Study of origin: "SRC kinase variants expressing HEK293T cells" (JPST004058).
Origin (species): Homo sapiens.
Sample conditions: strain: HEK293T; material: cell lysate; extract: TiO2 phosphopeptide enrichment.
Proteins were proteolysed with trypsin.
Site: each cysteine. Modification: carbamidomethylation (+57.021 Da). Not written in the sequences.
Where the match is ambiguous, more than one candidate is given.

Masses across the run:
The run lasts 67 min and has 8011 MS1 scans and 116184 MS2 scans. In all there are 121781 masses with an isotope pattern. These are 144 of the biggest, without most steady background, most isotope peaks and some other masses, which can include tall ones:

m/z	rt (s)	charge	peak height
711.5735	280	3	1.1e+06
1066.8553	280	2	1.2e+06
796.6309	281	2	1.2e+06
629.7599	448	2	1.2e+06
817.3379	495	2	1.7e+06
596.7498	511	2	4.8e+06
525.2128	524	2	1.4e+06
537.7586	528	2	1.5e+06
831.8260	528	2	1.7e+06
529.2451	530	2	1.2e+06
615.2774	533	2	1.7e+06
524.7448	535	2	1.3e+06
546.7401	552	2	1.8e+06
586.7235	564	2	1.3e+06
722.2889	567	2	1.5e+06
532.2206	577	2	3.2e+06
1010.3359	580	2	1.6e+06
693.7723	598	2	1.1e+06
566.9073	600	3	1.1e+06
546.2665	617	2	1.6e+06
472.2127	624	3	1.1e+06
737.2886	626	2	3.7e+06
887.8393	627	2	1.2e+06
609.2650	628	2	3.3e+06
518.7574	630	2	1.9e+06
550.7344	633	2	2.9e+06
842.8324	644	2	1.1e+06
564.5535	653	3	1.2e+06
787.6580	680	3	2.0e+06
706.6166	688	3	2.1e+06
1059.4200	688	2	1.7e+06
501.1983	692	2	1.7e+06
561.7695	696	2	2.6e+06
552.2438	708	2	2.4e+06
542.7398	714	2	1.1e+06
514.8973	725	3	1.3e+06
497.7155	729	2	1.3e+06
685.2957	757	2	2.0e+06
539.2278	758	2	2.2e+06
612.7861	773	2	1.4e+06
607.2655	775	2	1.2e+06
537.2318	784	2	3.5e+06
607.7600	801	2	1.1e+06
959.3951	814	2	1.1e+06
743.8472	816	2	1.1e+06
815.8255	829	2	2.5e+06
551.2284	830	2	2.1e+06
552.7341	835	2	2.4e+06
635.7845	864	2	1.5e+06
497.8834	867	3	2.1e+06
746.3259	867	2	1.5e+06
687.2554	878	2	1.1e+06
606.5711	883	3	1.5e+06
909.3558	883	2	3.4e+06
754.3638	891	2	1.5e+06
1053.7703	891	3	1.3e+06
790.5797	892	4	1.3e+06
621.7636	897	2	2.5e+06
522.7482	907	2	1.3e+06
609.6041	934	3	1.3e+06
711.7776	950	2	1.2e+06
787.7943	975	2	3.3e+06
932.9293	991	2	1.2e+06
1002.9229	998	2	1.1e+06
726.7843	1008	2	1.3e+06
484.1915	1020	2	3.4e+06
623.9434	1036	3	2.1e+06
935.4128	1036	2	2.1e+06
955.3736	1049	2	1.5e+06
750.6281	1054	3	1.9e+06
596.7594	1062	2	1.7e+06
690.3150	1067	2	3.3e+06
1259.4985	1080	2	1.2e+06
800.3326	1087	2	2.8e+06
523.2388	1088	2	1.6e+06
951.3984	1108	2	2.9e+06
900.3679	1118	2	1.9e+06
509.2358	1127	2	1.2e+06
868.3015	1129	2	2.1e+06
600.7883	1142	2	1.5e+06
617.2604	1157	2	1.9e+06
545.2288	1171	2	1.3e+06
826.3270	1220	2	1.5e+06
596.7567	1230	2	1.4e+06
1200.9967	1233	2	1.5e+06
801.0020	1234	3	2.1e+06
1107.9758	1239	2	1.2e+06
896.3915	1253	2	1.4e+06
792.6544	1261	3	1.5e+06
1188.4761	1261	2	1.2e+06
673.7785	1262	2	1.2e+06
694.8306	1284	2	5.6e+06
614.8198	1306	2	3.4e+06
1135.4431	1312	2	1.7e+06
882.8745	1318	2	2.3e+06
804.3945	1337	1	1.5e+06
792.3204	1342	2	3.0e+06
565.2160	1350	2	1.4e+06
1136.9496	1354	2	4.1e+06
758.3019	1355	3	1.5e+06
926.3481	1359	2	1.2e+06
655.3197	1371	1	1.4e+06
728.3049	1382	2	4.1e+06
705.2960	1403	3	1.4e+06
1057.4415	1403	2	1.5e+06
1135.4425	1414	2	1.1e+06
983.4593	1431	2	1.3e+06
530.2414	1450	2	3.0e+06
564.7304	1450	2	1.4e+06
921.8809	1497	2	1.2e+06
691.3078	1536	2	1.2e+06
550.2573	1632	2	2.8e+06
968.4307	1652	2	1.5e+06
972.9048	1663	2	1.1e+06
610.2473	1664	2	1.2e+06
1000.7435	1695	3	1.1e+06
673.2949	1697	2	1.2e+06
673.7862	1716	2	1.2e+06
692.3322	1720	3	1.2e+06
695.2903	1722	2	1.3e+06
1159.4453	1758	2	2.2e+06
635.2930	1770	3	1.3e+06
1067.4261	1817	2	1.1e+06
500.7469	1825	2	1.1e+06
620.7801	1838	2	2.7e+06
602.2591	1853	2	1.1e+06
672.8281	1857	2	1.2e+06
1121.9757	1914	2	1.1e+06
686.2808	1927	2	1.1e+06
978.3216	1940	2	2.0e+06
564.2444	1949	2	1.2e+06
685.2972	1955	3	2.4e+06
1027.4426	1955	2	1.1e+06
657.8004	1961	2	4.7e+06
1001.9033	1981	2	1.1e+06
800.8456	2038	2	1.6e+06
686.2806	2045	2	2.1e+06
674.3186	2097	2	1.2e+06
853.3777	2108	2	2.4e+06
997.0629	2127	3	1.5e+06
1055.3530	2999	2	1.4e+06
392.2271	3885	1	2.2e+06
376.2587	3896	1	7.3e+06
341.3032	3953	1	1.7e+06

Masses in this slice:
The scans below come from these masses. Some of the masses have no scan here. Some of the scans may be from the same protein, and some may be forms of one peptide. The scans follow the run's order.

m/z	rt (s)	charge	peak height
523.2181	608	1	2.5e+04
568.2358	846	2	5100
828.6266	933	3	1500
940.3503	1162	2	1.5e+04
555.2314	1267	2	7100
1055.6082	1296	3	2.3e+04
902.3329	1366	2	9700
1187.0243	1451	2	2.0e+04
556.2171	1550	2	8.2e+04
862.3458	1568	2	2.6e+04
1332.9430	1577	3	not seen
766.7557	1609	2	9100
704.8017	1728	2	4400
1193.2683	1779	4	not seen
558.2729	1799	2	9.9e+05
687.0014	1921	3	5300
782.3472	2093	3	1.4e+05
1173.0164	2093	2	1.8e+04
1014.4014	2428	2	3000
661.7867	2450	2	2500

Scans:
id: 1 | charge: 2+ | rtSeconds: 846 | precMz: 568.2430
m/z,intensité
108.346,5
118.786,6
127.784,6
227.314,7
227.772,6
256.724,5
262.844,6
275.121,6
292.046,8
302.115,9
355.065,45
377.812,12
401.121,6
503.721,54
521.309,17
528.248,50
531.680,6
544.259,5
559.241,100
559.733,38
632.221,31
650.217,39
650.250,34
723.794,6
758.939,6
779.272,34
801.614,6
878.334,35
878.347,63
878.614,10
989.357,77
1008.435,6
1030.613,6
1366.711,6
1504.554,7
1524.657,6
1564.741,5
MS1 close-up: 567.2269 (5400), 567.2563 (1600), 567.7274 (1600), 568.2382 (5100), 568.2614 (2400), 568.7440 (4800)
Ranking:
* EKVEY(+79.97)MEK [weak]
Peak annotations:
559.241 p-H2O^2+
989.357 b(7)
503.721 y(7)^2+
650.217 y(4)
559.733 p-NH3^2+
878.334 y(6)
779.272 y(5)
632.221 y(4)-H2O

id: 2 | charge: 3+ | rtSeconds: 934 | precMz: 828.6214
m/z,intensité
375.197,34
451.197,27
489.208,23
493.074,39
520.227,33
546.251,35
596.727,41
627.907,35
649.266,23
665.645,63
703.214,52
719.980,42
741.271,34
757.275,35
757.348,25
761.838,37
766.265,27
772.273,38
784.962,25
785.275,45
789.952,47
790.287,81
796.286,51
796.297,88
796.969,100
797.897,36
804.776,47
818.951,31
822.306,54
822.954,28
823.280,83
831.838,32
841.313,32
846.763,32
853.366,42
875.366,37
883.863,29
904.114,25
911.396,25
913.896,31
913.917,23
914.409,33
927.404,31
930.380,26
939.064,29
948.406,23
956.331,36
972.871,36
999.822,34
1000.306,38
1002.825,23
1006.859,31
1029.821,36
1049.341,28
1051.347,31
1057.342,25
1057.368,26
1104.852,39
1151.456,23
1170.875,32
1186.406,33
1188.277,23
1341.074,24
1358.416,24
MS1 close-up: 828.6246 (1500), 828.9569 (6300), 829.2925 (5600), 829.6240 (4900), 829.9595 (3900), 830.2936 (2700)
Ranking: no peptide assigned

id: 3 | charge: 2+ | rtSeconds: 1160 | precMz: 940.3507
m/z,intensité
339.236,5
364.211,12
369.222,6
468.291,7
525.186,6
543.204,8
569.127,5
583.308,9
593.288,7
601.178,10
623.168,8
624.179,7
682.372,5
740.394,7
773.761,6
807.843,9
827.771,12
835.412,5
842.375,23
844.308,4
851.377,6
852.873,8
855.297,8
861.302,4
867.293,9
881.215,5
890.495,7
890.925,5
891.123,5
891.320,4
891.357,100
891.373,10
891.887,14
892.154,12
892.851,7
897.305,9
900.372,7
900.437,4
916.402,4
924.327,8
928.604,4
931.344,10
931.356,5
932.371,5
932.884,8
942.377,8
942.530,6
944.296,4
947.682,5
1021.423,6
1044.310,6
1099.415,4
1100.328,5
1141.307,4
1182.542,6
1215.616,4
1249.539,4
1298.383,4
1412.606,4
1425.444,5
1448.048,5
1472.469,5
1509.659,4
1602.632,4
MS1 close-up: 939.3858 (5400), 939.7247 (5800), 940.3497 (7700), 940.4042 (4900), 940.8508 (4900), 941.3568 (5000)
Ranking: not identified

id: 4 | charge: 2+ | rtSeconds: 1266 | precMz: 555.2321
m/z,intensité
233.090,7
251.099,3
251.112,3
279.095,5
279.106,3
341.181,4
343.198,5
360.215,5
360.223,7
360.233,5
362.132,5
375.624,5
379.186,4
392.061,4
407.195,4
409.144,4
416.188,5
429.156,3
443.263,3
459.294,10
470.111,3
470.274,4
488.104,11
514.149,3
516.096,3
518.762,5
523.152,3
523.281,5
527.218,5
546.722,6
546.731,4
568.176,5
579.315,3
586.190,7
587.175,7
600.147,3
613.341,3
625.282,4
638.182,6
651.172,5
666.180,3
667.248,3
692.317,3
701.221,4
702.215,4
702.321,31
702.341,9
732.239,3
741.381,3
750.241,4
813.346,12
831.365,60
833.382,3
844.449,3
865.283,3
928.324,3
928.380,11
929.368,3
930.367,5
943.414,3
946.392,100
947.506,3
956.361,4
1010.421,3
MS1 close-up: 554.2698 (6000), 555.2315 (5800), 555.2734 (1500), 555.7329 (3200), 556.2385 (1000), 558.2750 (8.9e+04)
Ranking:
* YDEY(+79.97)VNVK [very strong]
Peak annotations:
946.392 y(7)
831.365 y(6)
702.321 y(5)
813.346 y(6)-H2O
488.104 internal-DEY(+79.97)
928.380 y(7)-H2O
459.294 y(4)
587.175 internal-DEY(+79.97)V
360.223 y(3)
586.190 internal-EY(+79.97)VN
546.722 p-NH3^2+
343.198 y(3)-NH3
416.188 y(6)^2+
651.172 b(4)
279.095 b(2)
750.241 b(5)
929.368 y(7)-NH3
251.099 a(2)
732.239 b(5)-H2O

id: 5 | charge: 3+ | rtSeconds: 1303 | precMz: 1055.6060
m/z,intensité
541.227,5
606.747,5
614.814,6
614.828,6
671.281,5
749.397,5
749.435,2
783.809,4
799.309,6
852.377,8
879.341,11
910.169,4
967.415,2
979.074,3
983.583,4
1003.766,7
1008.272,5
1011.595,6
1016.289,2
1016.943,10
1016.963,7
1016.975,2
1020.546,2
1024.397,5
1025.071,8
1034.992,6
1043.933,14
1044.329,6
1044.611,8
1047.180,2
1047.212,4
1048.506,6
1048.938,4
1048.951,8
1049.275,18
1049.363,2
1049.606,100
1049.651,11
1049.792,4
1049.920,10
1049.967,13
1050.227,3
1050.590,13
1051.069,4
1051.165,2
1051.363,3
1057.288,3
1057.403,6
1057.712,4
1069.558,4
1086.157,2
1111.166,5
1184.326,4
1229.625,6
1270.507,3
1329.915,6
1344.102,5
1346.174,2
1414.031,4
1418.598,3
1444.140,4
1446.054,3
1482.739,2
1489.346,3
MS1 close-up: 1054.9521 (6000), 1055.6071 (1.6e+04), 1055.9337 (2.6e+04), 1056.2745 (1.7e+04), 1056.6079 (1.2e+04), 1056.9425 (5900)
Ranking: no reliable match

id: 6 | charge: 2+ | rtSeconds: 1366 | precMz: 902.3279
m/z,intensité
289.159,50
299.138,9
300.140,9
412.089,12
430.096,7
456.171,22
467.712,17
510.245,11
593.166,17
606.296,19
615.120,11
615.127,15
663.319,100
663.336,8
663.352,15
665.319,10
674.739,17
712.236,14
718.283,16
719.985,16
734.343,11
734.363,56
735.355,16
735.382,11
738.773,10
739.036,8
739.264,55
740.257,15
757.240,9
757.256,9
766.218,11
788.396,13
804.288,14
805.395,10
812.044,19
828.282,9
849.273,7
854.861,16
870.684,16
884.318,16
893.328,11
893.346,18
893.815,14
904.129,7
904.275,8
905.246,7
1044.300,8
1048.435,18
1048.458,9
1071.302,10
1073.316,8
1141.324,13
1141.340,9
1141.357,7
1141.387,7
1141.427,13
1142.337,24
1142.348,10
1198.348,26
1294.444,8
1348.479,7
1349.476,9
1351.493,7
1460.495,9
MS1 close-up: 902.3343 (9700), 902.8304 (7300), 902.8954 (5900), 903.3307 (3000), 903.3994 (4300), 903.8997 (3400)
Ranking:
* YYEGY(+79.97)Y(+79.97)AAGPGYGGR [very strong]
Peak annotations:
663.319 y(7)
734.363 y(8)
739.264 y(13)^2+
289.159 y(3)
1198.348 b(9)
456.171 b(3)
606.296 y(6)
1048.435 y(10)
674.739 y(12)^2+
593.166 internal-YEGY(+79.97)
893.815 p-NH3^2+
1141.324 b(8)
615.120 internal-GY(+79.97)Y(+79.97)A
893.328 p-H2O^2+
805.395 y(9)
1349.476 y(12) 13C
299.138 a(2)
1460.495 y(13)-NH3
1348.479 y(12)

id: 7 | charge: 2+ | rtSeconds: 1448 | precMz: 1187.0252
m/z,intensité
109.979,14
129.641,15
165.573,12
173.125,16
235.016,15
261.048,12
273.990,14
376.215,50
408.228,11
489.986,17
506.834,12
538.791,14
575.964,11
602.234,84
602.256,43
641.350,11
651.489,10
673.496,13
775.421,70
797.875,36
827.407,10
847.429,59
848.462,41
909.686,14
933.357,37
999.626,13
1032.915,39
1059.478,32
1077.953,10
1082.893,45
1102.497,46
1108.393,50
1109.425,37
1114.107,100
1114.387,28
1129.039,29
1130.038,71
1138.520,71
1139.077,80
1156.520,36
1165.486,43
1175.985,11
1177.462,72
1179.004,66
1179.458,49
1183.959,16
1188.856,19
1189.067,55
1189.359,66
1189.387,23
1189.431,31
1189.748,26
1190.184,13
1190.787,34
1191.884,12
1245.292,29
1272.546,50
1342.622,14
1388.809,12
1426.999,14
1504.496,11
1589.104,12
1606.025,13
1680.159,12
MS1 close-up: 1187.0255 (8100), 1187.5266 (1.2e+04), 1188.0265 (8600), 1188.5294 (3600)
Ranking:
* RQDSDLVQCGVTS(+79.97)PSSAEATGK [weak]
* RQDSDLVQCGVT(+79.97)SPSSAEATGK [very weak]
The doubt is over which residue is modified.
Peak annotations for the first candidate:
847.429 y(9)
376.215 y(4)
1102.497 b(9)
602.256 b(5)
1342.622 b(12)-NH3

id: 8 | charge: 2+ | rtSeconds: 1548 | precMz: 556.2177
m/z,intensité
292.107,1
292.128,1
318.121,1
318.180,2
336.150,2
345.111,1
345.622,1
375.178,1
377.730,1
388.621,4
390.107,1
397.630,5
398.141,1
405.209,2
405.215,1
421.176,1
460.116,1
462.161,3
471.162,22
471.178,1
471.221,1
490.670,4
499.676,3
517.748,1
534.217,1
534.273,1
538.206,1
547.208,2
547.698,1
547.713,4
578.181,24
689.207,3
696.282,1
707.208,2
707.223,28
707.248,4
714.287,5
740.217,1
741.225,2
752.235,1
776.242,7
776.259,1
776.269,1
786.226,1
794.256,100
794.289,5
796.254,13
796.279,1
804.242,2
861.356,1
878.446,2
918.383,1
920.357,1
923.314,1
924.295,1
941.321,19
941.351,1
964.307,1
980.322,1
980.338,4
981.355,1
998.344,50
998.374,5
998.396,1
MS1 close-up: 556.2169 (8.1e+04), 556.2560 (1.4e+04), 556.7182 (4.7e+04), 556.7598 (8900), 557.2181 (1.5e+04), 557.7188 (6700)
Ranking:
* LGFSEY(+79.97)CR [very strong]
Peak annotations:
794.256 y(5)
998.344 y(7)
707.223 y(4)
578.181 y(3)
471.162 y(6)^2+
941.321 y(6)
776.242 y(5)-H2O
397.630 y(5)^2+
490.670 y(7)-H2O^2+
980.338 y(7)-H2O
388.621 y(5)-H2O^2+
499.676 y(7)^2+
462.161 y(6)-H2O^2+
689.207 y(4)-H2O
547.208 p-H2O^2+
318.180 b(3)
292.128 internal-GFS
318.121 y(2)-NH3
345.111 y(4)-H2O^2+
923.314 y(6)-H2O
405.215 b(4)
924.295 y(6)-NH3
547.698 p-NH3^2+

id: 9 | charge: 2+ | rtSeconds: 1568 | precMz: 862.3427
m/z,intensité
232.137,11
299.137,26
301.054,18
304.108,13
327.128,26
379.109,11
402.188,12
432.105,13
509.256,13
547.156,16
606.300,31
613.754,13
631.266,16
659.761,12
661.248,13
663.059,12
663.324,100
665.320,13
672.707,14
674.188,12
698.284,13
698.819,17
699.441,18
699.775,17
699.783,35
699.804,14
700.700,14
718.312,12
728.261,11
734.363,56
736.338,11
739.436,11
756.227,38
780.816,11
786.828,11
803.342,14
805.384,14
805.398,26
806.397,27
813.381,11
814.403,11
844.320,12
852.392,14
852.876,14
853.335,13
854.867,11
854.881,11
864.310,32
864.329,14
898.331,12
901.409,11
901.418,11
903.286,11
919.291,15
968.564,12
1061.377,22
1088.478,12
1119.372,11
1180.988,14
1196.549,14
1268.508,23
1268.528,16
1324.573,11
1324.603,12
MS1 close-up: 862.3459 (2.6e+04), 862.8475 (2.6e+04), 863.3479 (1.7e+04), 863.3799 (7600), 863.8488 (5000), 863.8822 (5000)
Relative to scan 6, the neutral mass is about 79.97 Da lighter. The peaks in common include that scan's y(6), y(7), y(8) and y(9). Moved by the same mass: that scan's b(8) to 1061.377, y(12) to 1268.508.
Ranking:
* YYEGY(+79.97)YAAGPGYGGR [strong]
Peak annotations:
663.324 y(7)
734.363 y(8)
756.227 b(5)
606.300 y(6)
299.137 a(2)
327.128 b(2)
805.398 y(9)
1268.508 y(12)
1061.377 b(8)
919.291 b(6)
509.256 y(5)
853.335 p-H2O^2+
780.816 y(14)^2+
232.137 y(2)

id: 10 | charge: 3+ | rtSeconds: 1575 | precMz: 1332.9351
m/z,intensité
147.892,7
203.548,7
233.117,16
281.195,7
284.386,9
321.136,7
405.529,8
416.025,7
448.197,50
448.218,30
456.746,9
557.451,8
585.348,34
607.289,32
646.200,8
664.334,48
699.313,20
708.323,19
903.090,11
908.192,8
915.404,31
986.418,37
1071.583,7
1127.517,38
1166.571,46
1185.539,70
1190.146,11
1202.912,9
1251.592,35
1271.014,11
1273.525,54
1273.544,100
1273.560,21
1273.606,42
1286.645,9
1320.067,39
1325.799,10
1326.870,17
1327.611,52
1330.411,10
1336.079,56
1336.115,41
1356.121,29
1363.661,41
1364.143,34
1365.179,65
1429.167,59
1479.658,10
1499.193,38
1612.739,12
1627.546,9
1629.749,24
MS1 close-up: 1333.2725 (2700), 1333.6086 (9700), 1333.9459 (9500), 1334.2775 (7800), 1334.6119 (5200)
Ranking: no peptide assigned

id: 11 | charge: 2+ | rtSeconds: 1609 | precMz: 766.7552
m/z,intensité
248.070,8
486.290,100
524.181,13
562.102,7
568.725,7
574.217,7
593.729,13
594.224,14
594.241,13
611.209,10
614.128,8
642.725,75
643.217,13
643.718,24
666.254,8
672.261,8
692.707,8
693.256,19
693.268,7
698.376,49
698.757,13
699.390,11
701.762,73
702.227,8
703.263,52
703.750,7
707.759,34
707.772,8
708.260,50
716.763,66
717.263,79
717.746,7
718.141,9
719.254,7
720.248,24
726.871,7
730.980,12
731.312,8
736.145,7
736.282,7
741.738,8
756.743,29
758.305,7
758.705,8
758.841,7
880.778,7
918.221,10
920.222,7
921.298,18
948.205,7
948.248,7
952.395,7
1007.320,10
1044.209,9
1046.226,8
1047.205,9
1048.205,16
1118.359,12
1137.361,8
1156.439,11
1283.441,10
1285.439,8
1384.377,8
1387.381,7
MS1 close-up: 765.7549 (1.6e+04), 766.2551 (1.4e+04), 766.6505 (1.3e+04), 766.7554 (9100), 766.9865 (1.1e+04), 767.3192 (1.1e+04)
Ranking:
* SCPSFS(+79.97)ASS(+79.97)EGTR [very weak]
* SCPSFS(+79.97)ASSEGT(+79.97)R [very weak]
* SCPSFSASS(+79.97)EGT(+79.97)R [very weak]
* SCPSFSAS(+79.97)S(+79.97)EGTR [very weak]
The doubt is over which residue is modified.
Peak annotations for the first candidate:
643.217 y(11)^2+
594.241 y(11)-H3PO4^2+
611.209 y(5)-H2O
1285.439 y(11)
248.070 b(2)

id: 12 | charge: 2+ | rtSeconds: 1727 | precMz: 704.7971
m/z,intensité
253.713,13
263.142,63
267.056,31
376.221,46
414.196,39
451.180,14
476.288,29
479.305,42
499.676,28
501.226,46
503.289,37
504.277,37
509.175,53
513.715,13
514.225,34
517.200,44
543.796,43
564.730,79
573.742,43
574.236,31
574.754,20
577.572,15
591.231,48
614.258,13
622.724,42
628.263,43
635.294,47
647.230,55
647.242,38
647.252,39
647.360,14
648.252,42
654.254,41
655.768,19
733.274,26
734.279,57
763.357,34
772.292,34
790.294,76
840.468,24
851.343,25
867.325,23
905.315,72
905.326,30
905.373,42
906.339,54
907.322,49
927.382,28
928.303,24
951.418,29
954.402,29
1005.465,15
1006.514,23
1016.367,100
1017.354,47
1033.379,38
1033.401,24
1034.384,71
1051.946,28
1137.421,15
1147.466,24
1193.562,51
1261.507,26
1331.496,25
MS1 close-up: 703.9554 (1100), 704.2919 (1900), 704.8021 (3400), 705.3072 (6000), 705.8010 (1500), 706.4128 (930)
Ranking:
* YVLQDGSPY(+79.97)MR [strong]
Peak annotations:
1016.367 y(8)-NH3
564.730 y(9)-H2O^2+
790.294 y(6)
263.142 b(2)
376.221 b(3)
517.200 y(8)^2+
573.742 y(9)^2+
414.196 internal-LQDG
1033.379 y(8)
504.277 b(4)
763.357 b(7)
772.292 y(6)-H2O
905.326 y(7)
476.288 a(4)
733.274 y(5)
614.258 y(10)-H2O^2+

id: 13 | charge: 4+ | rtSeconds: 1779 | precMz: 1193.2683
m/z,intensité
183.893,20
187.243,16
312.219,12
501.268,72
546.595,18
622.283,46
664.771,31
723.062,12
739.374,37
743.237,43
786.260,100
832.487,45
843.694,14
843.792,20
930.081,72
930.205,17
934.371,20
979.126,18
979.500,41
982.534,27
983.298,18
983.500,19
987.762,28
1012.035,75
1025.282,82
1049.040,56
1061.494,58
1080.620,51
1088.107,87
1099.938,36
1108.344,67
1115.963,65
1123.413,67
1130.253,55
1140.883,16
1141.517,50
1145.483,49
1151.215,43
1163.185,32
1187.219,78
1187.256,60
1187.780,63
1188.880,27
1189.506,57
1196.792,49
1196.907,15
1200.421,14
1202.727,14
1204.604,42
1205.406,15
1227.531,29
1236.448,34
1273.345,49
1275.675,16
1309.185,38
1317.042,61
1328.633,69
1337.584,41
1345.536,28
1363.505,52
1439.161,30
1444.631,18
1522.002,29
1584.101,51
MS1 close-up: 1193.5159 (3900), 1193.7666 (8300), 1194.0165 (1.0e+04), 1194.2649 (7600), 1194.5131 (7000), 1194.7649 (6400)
Ranking: no reliable match

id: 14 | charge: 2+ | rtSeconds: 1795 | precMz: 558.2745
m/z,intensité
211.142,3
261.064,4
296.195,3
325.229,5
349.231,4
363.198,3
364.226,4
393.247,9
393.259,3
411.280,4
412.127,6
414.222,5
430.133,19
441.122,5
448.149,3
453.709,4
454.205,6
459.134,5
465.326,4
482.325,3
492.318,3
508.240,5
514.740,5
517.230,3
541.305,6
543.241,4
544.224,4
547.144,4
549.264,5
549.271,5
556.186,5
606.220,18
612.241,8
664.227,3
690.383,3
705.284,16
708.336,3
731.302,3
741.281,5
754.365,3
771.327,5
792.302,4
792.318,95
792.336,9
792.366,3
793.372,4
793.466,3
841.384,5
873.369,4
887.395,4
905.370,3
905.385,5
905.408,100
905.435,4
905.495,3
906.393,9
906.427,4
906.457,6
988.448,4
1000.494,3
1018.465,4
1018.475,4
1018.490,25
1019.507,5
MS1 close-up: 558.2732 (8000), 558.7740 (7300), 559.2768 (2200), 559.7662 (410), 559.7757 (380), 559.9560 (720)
Ranking:
* PLISVY(+79.97)SEK [very strong]
Peak annotations:
905.408 y(7)
792.318 y(6)
1018.490 y(8)
606.220 y(4)
705.284 y(5)
393.247 b(4)-H2O
549.271 p-H2O^2+
887.395 y(7)-H2O
211.142 b(2)
1000.494 y(8)-H2O
492.318 b(5)-H2O

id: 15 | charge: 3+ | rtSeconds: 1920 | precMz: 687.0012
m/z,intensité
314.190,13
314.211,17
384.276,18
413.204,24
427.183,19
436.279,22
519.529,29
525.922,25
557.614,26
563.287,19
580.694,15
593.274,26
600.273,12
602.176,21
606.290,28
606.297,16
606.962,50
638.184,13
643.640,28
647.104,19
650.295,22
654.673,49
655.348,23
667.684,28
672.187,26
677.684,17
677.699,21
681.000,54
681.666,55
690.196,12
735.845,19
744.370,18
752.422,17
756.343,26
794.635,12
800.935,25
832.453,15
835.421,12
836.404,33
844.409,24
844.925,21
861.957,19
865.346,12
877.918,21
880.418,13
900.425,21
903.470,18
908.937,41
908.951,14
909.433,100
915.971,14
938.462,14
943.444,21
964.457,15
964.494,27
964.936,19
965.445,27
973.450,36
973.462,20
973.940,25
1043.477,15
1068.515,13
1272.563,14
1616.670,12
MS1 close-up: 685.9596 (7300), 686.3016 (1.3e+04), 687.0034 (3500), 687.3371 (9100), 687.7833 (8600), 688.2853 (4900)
Ranking:
* IEESIDRVY(+79.97)SLDDIRR [strong]
Peak annotations:
681.000 p-H2O^3+
908.937 y(14)^2+
973.450 y(15)^2+
965.445 y(15)-NH3^2+ 13C
593.274 b(9)^2+
844.409 y(13)^2+
413.204 b(7)-H2O^2+
900.425 y(14)-NH3^2+
735.845 y(11)-NH3^2+
964.936 y(15)-NH3^2+
606.297 y(14)^3+
964.457 y(15)-H2O^2+
1272.563 b(10)
314.190 y(2)-NH3
835.421 y(13)-H2O^2+
600.273 y(9)-NH3^2+

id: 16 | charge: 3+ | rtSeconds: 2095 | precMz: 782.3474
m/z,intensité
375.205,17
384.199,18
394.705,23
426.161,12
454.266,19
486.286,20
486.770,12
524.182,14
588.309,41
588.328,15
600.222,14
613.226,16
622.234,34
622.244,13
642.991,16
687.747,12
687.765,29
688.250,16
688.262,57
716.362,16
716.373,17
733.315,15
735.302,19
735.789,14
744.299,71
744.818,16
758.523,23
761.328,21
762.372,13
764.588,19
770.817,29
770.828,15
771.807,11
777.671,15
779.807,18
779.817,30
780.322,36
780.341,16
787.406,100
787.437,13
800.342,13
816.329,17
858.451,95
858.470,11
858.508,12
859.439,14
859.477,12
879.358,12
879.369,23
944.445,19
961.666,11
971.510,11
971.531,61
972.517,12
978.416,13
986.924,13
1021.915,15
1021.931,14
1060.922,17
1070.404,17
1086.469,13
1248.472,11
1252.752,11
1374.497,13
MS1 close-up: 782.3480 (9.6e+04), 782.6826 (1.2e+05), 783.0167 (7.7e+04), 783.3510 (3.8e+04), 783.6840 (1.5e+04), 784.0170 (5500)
Ranking:
* ADRDESSPY(+79.97)AAMLAAQDVAQR [strong]
Peak annotations:
787.406 y(7)
858.451 y(8)
744.299 b(13)^2+
971.531 y(9)
588.309 y(5)
780.322 b(14)^2+ 13C
622.234 b(11)^2+
779.817 b(14)^2+
770.817 b(14)-H2O^2+
879.369 b(16)^2+
735.302 b(13)-H2O^2+
716.373 y(6)
688.250 b(12)^2+ 13C
613.226 b(11)-H2O^2+
1021.931 b(19)^2+
735.789 b(13)-NH3^2+
1374.497 b(12)
687.747 b(12)^2+

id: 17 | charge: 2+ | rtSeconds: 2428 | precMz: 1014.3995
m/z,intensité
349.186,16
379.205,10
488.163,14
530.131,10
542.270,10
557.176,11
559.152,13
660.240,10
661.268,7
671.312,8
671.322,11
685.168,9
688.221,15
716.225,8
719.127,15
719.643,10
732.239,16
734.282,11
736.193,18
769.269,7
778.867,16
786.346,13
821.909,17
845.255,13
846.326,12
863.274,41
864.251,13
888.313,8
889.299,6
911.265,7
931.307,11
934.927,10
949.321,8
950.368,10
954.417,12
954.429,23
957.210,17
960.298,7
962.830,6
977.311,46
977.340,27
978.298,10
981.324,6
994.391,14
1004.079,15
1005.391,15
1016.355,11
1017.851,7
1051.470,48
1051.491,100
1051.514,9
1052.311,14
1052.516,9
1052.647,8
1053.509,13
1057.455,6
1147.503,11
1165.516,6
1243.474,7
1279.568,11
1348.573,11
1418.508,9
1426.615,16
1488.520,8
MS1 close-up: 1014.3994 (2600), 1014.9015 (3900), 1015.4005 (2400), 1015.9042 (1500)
Ranking:
* MLY(+79.97)DMENPPADEYFGR [very strong]
Peak annotations:
1051.491 y(9)
977.311 b(7)
863.274 b(6)
954.429 y(8)
1005.391 p-H2O^2+
488.163 b(3)
845.255 b(6)-H2O
786.346 y(6)
1147.503 y(10)-H2O
379.205 y(3)
542.270 y(4)
671.312 y(5)
716.225 b(5)-H2O
949.321 a(7)
960.298 b(7)-NH3
1165.516 y(10)

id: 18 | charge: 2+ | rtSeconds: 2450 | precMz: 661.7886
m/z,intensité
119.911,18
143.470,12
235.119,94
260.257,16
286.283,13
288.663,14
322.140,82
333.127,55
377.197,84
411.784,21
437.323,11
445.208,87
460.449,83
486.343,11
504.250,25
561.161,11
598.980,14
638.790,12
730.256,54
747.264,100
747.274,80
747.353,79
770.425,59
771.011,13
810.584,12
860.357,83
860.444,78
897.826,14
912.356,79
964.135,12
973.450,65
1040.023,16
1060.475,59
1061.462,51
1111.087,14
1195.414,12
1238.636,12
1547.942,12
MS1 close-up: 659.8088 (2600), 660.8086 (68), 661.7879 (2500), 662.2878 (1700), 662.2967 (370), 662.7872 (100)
Ranking:
* DFSLLY(+79.97)EEAR [very strong]
Peak annotations:
445.208 b(4)-H2O
860.357 y(6)
322.140 a(3)
747.274 y(5)
973.450 y(7)
1060.475 y(8)
730.256 y(5)-NH3
504.250 y(4)

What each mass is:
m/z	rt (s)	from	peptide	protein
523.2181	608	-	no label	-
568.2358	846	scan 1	EKVEY(+79.97)MEK (only a guess)	NF2, if the peptide is right
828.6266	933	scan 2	no label	-
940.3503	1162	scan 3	no label	-
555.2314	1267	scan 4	YDEY(+79.97)VNVK	PDCD6IP
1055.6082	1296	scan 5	no label	-
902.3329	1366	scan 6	YYEGY(+79.97)Y(+79.97)AAGPGYGGR	LPP
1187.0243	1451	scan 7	RQDSDLVQCGVTS(+79.97)PSSAEATGK (only a guess)	CBX8, if the peptide is right
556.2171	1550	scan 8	LGFSEY(+79.97)CR	MCM6
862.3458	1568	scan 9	YYEGY(+79.97)YAAGPGYGGR	LPP
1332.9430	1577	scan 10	no label	-
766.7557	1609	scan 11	SCPSFS(+79.97)ASS(+79.97)EGTR (only a guess)	DCK, if the peptide is right
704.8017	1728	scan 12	YVLQDGSPY(+79.97)MR	DHX57
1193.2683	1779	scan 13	no label	-
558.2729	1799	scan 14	PLISVY(+79.97)SEK	RPL4
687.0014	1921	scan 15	IEESIDRVY(+79.97)SLDDIRR	MCM6
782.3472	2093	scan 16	ADRDESSPY(+79.97)AAMLAAQDVAQR	RPS14
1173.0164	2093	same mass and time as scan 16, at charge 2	ADRDESSPY(+79.97)AAMLAAQDVAQR	RPS14
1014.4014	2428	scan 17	MLY(+79.97)DMENPPADEYFGR	LPP
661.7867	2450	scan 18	DFSLLY(+79.97)EEAR	KCTD15

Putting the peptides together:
- Scans 6, 9 and 17: 2 peptides of Lipoma-preferred partner (LPP, Q93052). These scans cover residues 296-310 and 400-415 of its 612 residues.
- Scans 8 and 15: 2 peptides of DNA replication licensing factor MCM6 (MCM6, Q14566). These scans cover residues 559-574 and 715-722 of its 821 residues.